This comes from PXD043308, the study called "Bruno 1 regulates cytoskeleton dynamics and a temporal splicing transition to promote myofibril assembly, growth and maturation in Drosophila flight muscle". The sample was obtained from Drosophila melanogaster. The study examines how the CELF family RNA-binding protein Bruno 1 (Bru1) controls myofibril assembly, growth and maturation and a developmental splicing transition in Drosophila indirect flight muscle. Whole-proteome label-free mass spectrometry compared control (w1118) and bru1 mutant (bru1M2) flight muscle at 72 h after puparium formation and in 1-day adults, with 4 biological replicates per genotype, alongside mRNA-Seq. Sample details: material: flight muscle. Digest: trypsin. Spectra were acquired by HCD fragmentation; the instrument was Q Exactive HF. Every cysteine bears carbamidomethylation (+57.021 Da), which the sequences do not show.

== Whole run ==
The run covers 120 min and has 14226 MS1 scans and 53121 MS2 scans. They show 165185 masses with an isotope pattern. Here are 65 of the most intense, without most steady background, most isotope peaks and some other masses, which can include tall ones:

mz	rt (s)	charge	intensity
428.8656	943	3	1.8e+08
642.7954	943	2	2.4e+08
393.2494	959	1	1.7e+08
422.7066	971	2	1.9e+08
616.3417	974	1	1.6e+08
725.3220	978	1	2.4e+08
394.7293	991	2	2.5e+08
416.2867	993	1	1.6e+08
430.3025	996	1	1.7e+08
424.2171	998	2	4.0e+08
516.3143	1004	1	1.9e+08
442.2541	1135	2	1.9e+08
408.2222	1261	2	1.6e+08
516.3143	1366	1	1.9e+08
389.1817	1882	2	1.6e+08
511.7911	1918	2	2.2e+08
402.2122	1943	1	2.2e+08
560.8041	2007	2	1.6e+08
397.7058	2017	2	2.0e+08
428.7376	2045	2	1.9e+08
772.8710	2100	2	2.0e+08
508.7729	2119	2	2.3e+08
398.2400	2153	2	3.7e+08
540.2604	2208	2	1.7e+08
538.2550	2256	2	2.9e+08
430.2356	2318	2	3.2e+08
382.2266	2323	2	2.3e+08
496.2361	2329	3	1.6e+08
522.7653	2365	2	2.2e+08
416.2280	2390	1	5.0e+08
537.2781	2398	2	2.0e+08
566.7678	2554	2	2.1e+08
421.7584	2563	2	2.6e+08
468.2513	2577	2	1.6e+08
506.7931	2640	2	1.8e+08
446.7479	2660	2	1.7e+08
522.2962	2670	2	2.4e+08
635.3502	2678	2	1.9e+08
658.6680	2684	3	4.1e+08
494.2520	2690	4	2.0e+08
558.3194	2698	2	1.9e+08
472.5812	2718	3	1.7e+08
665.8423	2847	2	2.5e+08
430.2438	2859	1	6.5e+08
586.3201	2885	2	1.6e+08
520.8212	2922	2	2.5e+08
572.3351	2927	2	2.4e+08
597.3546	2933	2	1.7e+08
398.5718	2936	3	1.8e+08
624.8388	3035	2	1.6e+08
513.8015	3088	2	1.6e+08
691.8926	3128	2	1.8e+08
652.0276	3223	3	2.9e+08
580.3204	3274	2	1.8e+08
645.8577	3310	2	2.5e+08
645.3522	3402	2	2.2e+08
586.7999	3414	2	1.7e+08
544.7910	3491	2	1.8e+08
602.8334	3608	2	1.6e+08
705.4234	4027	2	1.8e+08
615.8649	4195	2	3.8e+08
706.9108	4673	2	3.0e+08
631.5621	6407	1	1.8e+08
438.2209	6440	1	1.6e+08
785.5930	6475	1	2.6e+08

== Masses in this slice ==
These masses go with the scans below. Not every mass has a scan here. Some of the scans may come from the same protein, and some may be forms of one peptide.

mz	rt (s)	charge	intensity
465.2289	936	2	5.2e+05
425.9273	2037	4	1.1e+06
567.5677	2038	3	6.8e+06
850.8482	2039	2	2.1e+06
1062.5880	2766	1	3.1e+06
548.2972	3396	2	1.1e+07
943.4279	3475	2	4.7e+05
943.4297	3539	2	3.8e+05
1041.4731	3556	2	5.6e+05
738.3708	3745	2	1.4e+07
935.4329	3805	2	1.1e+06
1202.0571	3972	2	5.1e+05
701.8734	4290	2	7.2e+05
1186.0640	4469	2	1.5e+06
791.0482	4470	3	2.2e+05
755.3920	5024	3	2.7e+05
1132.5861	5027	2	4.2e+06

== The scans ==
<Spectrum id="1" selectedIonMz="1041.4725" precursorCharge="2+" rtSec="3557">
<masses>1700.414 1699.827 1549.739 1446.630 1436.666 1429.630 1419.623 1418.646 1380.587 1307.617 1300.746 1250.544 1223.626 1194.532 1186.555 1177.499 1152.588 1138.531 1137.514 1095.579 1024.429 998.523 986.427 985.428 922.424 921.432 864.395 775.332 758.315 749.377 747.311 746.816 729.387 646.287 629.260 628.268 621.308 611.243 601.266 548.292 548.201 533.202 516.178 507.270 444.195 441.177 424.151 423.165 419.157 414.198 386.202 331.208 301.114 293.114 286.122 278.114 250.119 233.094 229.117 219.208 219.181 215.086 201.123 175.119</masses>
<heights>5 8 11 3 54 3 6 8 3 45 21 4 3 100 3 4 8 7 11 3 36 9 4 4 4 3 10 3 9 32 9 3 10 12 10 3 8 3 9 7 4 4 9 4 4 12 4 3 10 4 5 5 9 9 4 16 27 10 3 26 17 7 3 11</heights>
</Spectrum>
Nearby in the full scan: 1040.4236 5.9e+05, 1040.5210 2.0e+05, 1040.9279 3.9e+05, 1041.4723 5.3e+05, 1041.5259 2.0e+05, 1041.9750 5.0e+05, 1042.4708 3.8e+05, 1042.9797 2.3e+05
Match: MTADNIEIGICDQNGFQR (0.99)
Protein: Proteasome subunit alpha type-2 (Prosalpha2, P40301)
Assigned peaks:
m/z 1194.532: y10
m/z 1436.666: y12
m/z 1307.617: y11
m/z 1024.429: y8
m/z 749.377: y6
m/z 646.287: b6
m/z 1549.739: y13
m/z 175.119: y1
m/z 1137.514: y9
m/z 419.157: b4
m/z 864.395: y7
m/z 629.260: b6-17
m/z 233.094: b2
m/z 301.114: internal ADN
m/z 758.315: b7-17
m/z 516.178: b5-17
m/z 621.308: y5
m/z 1418.646: y12-18
m/z 215.086: b2-18
m/z 1419.623: y12-17
m/z 1177.499: y10-17
m/z 533.202: b5
m/z 414.198: internal ADNI
m/z 507.270: y4
m/z 286.122: b3-18
m/z 628.268: b6-18
m/z 775.332: b7

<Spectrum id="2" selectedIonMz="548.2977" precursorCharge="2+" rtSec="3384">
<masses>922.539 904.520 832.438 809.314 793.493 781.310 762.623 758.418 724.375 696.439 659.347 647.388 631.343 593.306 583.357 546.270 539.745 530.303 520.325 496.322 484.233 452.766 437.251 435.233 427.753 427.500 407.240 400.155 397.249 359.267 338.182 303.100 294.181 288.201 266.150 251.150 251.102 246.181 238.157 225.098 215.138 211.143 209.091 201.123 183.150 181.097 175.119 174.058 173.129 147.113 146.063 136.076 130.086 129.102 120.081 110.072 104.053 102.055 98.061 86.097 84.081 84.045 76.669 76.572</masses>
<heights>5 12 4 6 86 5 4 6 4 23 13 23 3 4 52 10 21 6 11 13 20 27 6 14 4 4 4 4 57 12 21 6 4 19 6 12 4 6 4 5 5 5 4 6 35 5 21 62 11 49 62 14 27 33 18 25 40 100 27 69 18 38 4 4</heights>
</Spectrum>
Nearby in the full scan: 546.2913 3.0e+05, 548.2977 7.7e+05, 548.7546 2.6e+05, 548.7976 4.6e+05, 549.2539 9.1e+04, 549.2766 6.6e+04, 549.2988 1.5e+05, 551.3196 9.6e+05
Match: [Acetyl]-MEPISHLVK (0.99)
Protein: CDGSH iron-sulfur domain protein (Cisd, Q9VAM6)
Assigned peaks:
m/z 102.055: immonium E
m/z 793.493: y7
m/z 86.097: immonium L/I
m/z 174.058: b1
m/z 146.063: a1
m/z 397.249: y7^2
m/z 583.357: y5
m/z 147.113: y1
m/z 104.053: immonium M
m/z 84.045: immonium E-18
m/z 183.150: internal PI-28
m/z 129.102: y1-18
m/z 130.086: y1-17
m/z 452.766: y8-18^2
m/z 110.072: immonium H
m/z 696.439: y6
m/z 647.388: internal PISHLV
m/z 338.182: internal ISH
m/z 84.081: immonium K-17
m/z 435.233: internal PISH
m/z 496.322: y4
m/z 904.520: y8-18
m/z 251.150: internal HL
m/z 359.267: y3
m/z 173.129: internal IS-28
m/z 437.251: internal SHLV
m/z 246.181: y2
m/z 201.123: internal IS
m/z 303.100: b2
m/z 225.098: internal SH
m/z 922.539: y8
m/z 211.143: internal PI
m/z 400.155: b3

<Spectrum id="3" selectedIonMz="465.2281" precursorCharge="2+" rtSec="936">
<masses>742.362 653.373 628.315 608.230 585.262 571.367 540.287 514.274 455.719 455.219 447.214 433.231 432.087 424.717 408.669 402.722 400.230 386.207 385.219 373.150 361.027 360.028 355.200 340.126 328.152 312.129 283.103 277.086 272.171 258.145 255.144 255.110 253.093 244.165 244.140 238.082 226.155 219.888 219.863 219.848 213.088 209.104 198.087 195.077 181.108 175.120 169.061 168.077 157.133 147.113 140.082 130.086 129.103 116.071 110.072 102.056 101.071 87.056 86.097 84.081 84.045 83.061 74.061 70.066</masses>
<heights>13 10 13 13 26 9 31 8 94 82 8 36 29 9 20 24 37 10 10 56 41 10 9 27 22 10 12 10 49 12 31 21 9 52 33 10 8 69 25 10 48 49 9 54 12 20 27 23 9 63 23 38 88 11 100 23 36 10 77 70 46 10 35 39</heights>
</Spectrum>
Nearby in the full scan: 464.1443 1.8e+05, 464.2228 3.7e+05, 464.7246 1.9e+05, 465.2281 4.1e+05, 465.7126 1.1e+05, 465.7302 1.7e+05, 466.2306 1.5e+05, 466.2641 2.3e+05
Match: M[Oxidation]ELHQQK (0.70)
Protein: Spondin-1 (fat-spondin, Q7KN04), if the peptide is right
Assigned peaks:
m/z 110.072: immonium H
m/z 129.103: y1-18
m/z 86.097: immonium L/I
m/z 84.081: immonium K-17
m/z 147.113: y1
m/z 213.088: b2-64
m/z 84.045: immonium E-18
m/z 130.086: y1-17
m/z 101.071: immonium Q
m/z 433.231: p-64^2
m/z 540.287: y4
m/z 102.056: immonium E
m/z 255.110: b4-18^2
m/z 258.145: y2-17
m/z 653.373: y5
m/z 386.207: y3-17
m/z 277.086: b2
m/z 385.219: y3-18

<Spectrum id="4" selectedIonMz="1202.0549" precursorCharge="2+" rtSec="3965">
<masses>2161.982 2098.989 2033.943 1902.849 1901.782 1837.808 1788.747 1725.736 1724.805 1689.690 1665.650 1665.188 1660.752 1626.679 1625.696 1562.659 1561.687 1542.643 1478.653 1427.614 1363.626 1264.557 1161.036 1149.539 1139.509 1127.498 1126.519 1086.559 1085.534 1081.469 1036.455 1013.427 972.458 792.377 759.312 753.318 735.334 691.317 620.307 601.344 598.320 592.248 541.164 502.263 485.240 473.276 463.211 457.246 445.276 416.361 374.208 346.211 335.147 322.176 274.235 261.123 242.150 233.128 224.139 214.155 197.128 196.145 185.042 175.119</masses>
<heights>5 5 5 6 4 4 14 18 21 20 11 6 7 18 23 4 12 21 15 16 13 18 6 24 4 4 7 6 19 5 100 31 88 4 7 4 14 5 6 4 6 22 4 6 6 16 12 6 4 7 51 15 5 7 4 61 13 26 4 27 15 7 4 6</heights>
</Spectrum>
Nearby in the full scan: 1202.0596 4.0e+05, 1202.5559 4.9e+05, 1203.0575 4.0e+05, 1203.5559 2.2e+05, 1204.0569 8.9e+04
Match: QIPYIVM[Oxidation]DYDIPM[Oxidation]TVEQCR (0.99)
Protein: NADH dehydrogenase [ubiquinone] 1 alpha subcomplex subunit 6 (ND-B14, Q7JZK1)
Assigned peaks:
m/z 1036.455: y8
m/z 972.458: y8-64
m/z 374.208: internal IPY
m/z 214.155: a2
m/z 1149.539: y9
m/z 1625.696: y13-64
m/z 592.248: y4
m/z 1542.643: y12
m/z 1689.690: y13
m/z 1085.534: y9-64
m/z 1264.557: y10
m/z 473.276: internal PYIV
m/z 1427.614: y11
m/z 1478.653: y12-64
m/z 735.334: internal PYIVM[Oxidation]D
m/z 1788.747: y14
m/z 242.150: b2
m/z 1363.626: y11-64
m/z 463.211: y3
m/z 322.176: b3-17
m/z 598.320: b5-17
m/z 502.263: b4
m/z 175.119: y1
m/z 620.307: internal PYIVM[Oxidation]
m/z 485.240: b4-17
m/z 335.147: y2
m/z 2161.982: y17
m/z 1081.469: y17^2
m/z 691.317: y5
m/z 792.377: y6
m/z 224.139: b2-18

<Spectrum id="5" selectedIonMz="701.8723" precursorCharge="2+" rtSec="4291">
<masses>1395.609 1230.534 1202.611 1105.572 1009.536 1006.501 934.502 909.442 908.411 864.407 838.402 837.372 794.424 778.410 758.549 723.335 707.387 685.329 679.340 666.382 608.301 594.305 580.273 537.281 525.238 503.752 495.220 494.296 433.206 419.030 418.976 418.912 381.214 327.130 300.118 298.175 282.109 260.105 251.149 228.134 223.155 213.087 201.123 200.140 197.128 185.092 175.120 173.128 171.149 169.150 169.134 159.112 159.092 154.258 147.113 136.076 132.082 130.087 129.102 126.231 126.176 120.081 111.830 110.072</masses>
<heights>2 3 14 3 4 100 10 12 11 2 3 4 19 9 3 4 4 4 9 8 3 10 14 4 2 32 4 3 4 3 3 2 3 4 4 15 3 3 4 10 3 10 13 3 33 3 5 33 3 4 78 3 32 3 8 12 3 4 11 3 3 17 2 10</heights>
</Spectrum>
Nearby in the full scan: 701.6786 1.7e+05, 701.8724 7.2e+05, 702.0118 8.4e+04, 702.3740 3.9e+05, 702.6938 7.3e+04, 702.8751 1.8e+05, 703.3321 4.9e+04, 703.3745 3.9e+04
Match: SLPVPDSIGGWFK (0.99)
Protein: CDGSH iron-sulfur domain protein (Cisd, Q9VAM6)
Assigned peaks:
m/z 1006.501: y9
m/z 169.134: internal PV-28
m/z 197.128: internal PV
m/z 173.128: a2
m/z 159.092: immonium W
m/z 503.752: y9^2
m/z 794.424: y7
m/z 120.081: immonium F
m/z 298.175: b3
m/z 1202.611: y11
m/z 201.123: b2
m/z 909.442: y8
m/z 129.102: y1-18
m/z 228.134: internal IGG
m/z 594.305: y5
m/z 213.087: internal PD
m/z 147.113: y1
m/z 130.087: y1-17
m/z 300.118: internal PDS
m/z 537.281: y4
m/z 707.387: y6
m/z 494.296: b5
m/z 1105.572: y10
m/z 185.092: internal PD-28
m/z 282.109: internal PDS-18

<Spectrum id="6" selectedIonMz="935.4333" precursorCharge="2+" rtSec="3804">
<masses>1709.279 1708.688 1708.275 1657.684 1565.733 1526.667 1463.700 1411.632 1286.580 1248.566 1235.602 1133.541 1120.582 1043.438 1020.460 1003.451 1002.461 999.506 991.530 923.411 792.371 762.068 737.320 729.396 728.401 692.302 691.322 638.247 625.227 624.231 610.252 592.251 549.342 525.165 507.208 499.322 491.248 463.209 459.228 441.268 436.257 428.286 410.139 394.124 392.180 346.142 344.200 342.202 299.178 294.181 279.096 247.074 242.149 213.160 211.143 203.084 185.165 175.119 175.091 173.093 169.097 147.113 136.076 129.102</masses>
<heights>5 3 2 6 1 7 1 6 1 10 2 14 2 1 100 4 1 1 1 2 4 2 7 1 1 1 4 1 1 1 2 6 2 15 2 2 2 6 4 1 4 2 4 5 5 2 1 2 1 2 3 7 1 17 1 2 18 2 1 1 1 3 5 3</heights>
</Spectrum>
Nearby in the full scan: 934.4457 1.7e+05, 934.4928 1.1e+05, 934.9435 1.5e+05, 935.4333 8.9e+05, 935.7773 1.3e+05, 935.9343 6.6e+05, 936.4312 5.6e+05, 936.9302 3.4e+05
Compared with scan 4, the neutral mass is about 533.24 Da lighter. The peaks in common include that scan's y1, y3, y4, y5 and y6.
Match: IVMDYDIPMTVEQCR (0.99)
Protein: NADH dehydrogenase [ubiquinone] 1 alpha subcomplex subunit 6 (ND-B14, Q7JZK1)
Assigned peaks:
m/z 1020.460: y8
m/z 185.165: a2
m/z 213.160: b2
m/z 525.165: internal MDYD
m/z 1133.541: y9
m/z 1248.566: y10
m/z 247.074: internal MD
m/z 737.320: b6
m/z 1526.667: y12
m/z 1411.632: y11
m/z 1657.684: y13
m/z 463.209: y3
m/z 592.251: y4
m/z 394.124: internal DYD
m/z 136.076: immonium Y
m/z 392.180: internal YDI
m/z 691.322: y5
m/z 459.228: b4
m/z 410.139: internal MDY
m/z 792.371: y6
m/z 279.096: internal DY
m/z 923.411: y7
m/z 346.142: internal VMD
m/z 507.208: internal DYDI
m/z 175.119: y1
m/z 1002.461: y8-18
m/z 344.200: b3
m/z 211.143: internal IP

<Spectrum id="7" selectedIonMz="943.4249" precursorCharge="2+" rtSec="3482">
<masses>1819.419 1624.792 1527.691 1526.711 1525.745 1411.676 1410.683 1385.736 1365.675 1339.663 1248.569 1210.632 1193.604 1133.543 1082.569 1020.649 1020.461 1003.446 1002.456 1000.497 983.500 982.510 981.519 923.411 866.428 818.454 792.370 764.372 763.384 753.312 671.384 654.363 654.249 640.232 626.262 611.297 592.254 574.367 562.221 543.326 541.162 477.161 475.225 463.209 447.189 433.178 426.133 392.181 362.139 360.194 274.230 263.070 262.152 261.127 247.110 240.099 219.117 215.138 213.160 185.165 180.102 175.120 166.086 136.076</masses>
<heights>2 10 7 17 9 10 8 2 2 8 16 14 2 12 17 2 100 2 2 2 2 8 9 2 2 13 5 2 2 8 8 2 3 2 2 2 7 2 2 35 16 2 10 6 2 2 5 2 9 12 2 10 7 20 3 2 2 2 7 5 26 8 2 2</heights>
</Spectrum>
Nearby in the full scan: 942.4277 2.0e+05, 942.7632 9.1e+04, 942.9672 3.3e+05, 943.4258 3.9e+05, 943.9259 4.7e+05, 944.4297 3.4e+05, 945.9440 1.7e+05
Relative to scan 6, the neutral mass is about 15.98 Da heavier. The peaks in common include scan 6's y1, y3, y4, y6, y7, y8, y9 and y10. Shifted by that mass: that scan's b6 to 753.312.
Match: IVM[Oxidation]DYDIPMTVEQCR (0.99)
Protein: NADH dehydrogenase [ubiquinone] 1 alpha subcomplex subunit 6 (ND-B14, Q7JZK1)
Assigned peaks:
m/z 1020.461: y8
m/z 1248.569: y10
m/z 541.162: internal M[Oxidation]DYD
m/z 1133.543: y9
m/z 360.194: b3
m/z 475.225: b4
m/z 362.139: internal VM[Oxidation]D
m/z 175.120: y1
m/z 753.312: b6
m/z 592.254: y4
m/z 213.160: b2
m/z 463.209: y3
m/z 185.165: a2
m/z 792.370: y6
m/z 426.133: internal M[Oxidation]DY
m/z 923.411: y7
m/z 1003.446: y8-17
m/z 136.076: immonium Y
m/z 392.181: internal YDI
m/z 1002.456: y8-18

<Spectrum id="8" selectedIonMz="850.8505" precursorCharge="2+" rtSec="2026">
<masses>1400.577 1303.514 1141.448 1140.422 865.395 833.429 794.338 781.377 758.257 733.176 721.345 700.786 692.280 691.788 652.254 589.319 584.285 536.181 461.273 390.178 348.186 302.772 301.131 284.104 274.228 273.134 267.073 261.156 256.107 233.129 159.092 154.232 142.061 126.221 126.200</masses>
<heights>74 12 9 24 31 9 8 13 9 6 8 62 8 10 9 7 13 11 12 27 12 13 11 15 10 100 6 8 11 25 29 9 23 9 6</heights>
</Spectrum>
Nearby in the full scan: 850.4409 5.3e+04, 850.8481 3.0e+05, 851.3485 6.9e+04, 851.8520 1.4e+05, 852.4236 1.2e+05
Match: NWPYCDGSHGEHNK (0.99)
Protein: CDGSH iron-sulfur domain protein (Cisd, Q9VAM6)
Assigned peaks:
m/z 273.134: a2
m/z 1400.577: y12
m/z 700.786: y12^2
m/z 865.395: y8
m/z 159.092: immonium W
m/z 284.104: b2-17
m/z 584.285: y5
m/z 1303.514: y11
m/z 536.181: internal PYCD
m/z 301.131: b2
m/z 691.788: y12-18^2
m/z 652.254: b11^2
m/z 721.345: y6
m/z 261.156: y2
m/z 692.280: y12-17^2

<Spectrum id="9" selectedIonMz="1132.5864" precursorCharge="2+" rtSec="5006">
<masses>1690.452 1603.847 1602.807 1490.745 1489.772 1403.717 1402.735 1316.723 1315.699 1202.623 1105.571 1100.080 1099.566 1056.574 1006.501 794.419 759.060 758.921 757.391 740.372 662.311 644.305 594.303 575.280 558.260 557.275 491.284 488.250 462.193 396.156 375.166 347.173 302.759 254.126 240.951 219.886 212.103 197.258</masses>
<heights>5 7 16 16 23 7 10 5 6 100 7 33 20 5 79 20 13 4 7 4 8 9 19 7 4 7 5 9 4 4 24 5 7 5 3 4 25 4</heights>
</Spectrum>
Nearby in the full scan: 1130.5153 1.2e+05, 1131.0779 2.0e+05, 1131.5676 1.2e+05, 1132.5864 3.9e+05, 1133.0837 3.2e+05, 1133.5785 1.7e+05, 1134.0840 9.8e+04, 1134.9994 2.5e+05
Relative to scan 5, the neutral mass is about 861.43 Da heavier. Shared peaks include scan 5's y5, y7, y9, y10 and y11.
Match: SSLPNYLSSLPVPDSIGGWFK (0.90)
Protein: CDGSH iron-sulfur domain protein (Cisd, Q9VAM6)
Assigned peaks:
m/z 1202.623: y11
m/z 1006.501: y9
m/z 212.103: internal PN
m/z 375.166: internal PNY
m/z 1489.772: y14
m/z 794.419: y7
m/z 594.303: y5
m/z 1402.735: y13
m/z 488.250: internal LPNY
m/z 644.305: b6-18
m/z 662.311: b6
m/z 1105.571: y10
m/z 575.280: internal PNYLS
m/z 757.391: b7-18
m/z 1315.699: y12

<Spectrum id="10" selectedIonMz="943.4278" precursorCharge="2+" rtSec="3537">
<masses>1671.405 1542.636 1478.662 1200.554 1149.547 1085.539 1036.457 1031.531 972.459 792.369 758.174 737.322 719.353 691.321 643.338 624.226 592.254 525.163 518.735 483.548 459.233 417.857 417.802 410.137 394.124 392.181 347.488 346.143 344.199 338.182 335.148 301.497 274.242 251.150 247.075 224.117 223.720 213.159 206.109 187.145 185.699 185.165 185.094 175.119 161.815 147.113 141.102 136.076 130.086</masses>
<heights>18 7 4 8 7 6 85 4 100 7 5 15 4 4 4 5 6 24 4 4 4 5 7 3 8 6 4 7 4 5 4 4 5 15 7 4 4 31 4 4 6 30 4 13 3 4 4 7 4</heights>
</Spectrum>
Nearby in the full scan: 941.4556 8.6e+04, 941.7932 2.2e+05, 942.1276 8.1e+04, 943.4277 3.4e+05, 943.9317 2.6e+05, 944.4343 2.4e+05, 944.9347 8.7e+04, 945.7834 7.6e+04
The same precursor as scan 7. A modification may sit on another residue here, which would move the fragments between the two sites. Shared peaks include that scan's b2, y1, y4 and y6.
Match: IVMDYDIPM[Oxidation]TVEQCR (0.98)
Protein: NADH dehydrogenase [ubiquinone] 1 alpha subcomplex subunit 6 (ND-B14, Q7JZK1)
Assigned peaks:
m/z 972.459: y8-64
m/z 1036.457: y8
m/z 213.159: b2
m/z 185.165: a2
m/z 525.163: internal MDYD
m/z 737.322: b6
m/z 175.119: y1
m/z 394.124: internal DYD
m/z 247.075: internal MD
m/z 346.143: internal VMD
m/z 136.076: immonium Y
m/z 1542.636: y12
m/z 1149.547: y9
m/z 792.369: y6
m/z 1085.539: y9-64
m/z 592.254: y4
m/z 392.181: internal YDI
m/z 459.233: b4
m/z 691.321: y5
m/z 344.199: b3
m/z 1478.662: y12-64
m/z 518.735: y8^2
m/z 335.148: y2
m/z 410.137: internal MDY

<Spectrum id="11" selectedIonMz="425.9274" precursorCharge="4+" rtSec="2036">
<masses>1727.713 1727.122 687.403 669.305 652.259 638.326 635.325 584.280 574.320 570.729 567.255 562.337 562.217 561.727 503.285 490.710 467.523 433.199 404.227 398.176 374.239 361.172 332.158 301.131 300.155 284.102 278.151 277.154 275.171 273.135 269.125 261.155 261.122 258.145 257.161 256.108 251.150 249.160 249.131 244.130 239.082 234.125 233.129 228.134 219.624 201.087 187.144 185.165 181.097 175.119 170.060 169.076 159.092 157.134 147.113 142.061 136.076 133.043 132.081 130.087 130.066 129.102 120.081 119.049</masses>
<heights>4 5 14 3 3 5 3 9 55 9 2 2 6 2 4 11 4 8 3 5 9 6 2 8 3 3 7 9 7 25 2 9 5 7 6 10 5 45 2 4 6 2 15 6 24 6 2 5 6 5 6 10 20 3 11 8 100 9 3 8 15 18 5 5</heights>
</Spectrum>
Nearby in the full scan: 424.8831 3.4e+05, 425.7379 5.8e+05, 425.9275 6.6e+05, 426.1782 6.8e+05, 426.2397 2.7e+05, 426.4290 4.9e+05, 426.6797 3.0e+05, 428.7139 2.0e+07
Same neutral mass as scan 8, at another charge and at about the same time. Recurring here: scan 8's b2, y2 and y5.
Match: NWPYCDGSHGEHNK (0.99)
Protein: CDGSH iron-sulfur domain protein (Cisd, Q9VAM6)
Assigned peaks:
m/z 136.076: immonium Y
m/z 273.135: a2
m/z 159.092: immonium W
m/z 129.102: y1-18
m/z 233.129: internal PY-28
m/z 147.113: y1
m/z 490.710: y9^2
m/z 584.280: y5
m/z 570.729: y10^2
m/z 261.155: y2
m/z 133.043: immonium C(cam)
m/z 301.131: b2
m/z 433.199: y8^2
m/z 130.087: y1-17
m/z 562.217: y10-17^2
m/z 361.172: y6^2
m/z 261.122: internal PY
m/z 398.176: b3
m/z 244.130: y2-17
m/z 467.523: y12^3
m/z 284.102: b2-17
m/z 652.259: y11^2
m/z 561.727: y10-18^2
m/z 567.255: y5-17

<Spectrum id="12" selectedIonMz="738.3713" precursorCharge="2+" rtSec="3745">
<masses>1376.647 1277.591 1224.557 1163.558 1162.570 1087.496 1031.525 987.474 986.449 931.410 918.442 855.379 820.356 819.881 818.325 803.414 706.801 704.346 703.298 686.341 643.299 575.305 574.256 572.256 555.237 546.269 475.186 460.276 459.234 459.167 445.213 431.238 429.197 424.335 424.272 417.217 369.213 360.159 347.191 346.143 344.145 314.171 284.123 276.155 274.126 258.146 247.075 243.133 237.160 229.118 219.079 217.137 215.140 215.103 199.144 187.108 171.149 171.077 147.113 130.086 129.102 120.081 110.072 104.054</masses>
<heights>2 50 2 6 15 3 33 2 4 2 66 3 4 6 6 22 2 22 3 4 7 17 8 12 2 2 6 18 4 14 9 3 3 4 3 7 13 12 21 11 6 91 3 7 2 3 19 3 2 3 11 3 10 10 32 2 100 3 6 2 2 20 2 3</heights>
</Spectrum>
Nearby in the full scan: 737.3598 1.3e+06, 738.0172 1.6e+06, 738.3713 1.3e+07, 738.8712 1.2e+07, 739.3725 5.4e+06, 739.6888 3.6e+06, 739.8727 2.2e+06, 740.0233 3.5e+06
Match: VVDMIDVEDIAEK (0.99)
Protein: CDGSH iron-sulfur domain protein (Cisd, Q9VAM6)
Assigned peaks:
m/z 171.149: a2
m/z 314.171: b3
m/z 918.442: y8
m/z 1277.591: y11
m/z 1031.525: y9
m/z 199.144: b2
m/z 704.346: y6
m/z 803.414: y7
m/z 347.191: y3
m/z 247.075: internal DM
m/z 460.276: y4
m/z 575.305: y5
m/z 1162.570: y10
m/z 360.159: internal DMI
m/z 346.143: internal VDM
m/z 219.079: internal DM-28
m/z 215.103: internal VD
m/z 445.213: b4
m/z 417.217: a4
m/z 276.155: y2
m/z 147.113: y1
m/z 475.186: internal DMID
m/z 344.145: internal DVE
m/z 686.341: y6-18
m/z 104.054: immonium M
m/z 258.146: y2-18
m/z 229.118: internal ID
m/z 429.197: internal EDIA
m/z 130.086: y1-17
m/z 187.108: internal VD-28
m/z 129.102: y1-18

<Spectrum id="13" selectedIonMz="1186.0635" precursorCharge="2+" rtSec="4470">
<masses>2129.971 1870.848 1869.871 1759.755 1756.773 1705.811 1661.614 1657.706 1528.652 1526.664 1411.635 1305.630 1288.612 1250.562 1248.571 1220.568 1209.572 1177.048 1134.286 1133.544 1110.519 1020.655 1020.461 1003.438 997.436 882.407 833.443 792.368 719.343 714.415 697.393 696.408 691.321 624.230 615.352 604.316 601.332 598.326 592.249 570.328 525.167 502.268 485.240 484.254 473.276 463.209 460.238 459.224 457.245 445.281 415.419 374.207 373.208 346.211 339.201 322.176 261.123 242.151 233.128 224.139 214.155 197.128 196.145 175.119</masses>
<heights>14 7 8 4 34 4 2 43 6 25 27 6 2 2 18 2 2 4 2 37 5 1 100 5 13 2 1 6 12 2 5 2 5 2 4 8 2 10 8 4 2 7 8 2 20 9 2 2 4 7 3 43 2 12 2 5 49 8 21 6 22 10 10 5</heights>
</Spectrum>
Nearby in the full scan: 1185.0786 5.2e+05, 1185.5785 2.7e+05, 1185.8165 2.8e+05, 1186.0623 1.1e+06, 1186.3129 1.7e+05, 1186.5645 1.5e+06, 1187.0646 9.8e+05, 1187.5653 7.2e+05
Against scan 4, the neutral mass is about 31.98 Da lighter. The peaks in common include scan 4's b2, b4, y1, y3, y4, y5 and y6. Shifted by that mass: scan 4's y13 to 1657.706, y14 to 1756.773, y17 to 2129.971.
Match: QIPYIVMDYDIPMTVEQCR (0.99)
Protein: NADH dehydrogenase [ubiquinone] 1 alpha subcomplex subunit 6 (ND-B14, Q7JZK1)
Assigned peaks:
m/z 1020.461: y8
m/z 261.123: internal PY
m/z 374.207: internal IPY
m/z 1657.706: y13
m/z 1133.544: y9
m/z 1756.773: y14
m/z 1411.635: y11
m/z 1526.664: y12
m/z 214.155: a2
m/z 233.128: internal PY-28
m/z 473.276: internal PYIV
m/z 1248.571: y10
m/z 2129.971: y17
m/z 719.343: internal PYIVMD
m/z 598.326: b5-17
m/z 463.209: y3
m/z 592.249: y4
m/z 604.316: internal PYIVM
m/z 1869.871: y15
m/z 242.151: b2
m/z 485.240: b4-17
m/z 502.268: b4
m/z 224.139: b2-18
m/z 792.368: y6
m/z 691.321: y5
m/z 697.393: b6-17
m/z 175.119: y1
m/z 322.176: b3-17
m/z 1003.438: y8-17
m/z 615.352: b5
m/z 1177.048: p-18^2
m/z 714.415: b6
m/z 696.408: b6-18
m/z 525.167: internal MDYD
m/z 459.224: internal IVMD
m/z 484.254: b4-18
m/z 339.201: b3
m/z 1220.568: b10-18

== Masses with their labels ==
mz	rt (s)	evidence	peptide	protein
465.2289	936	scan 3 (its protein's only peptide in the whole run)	M[Oxidation]ELHQQK (uncertain)	fat-spondin, if the peptide is right (rests on one peptide)
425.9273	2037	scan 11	NWPYCDGSHGEHNK	Cisd
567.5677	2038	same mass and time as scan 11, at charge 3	NWPYCDGSHGEHNK	Cisd
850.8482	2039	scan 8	NWPYCDGSHGEHNK	Cisd
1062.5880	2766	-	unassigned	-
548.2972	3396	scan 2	[Acetyl]-MEPISHLVK	Cisd
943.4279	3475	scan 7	IVM[Oxidation]DYDIPMTVEQCR	ND-B14
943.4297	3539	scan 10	IVMDYDIPM[Oxidation]TVEQCR	ND-B14
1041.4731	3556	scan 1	MTADNIEIGICDQNGFQR	Prosalpha2
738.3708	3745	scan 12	VVDMIDVEDIAEK	Cisd
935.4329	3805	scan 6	IVMDYDIPMTVEQCR	ND-B14
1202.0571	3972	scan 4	QIPYIVM[Oxidation]DYDIPM[Oxidation]TVEQCR	ND-B14
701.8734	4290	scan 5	SLPVPDSIGGWFK	Cisd
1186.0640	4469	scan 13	QIPYIVMDYDIPMTVEQCR	ND-B14
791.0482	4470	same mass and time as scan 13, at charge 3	QIPYIVMDYDIPMTVEQCR	ND-B14
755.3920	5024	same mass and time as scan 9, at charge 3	SSLPNYLSSLPVPDSIGGWFK	Cisd
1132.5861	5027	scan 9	SSLPNYLSSLPVPDSIGGWFK	Cisd

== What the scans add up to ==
- Scans 2, 5, 8, 9, 11 and 12: 5 peptides of CDGSH iron-sulfur domain protein (Cisd, Q9VAM6). These scans cover residues 1-30, 84-96 and 107-120 of its 133 residues.
- Scans 4, 6, 7, 10 and 13: 2 peptides of NADH dehydrogenase [ubiquinone] 1 alpha subcomplex subunit 6 (ND-B14, Q7JZK1). These scans cover residues 39-57 of its 124 residues.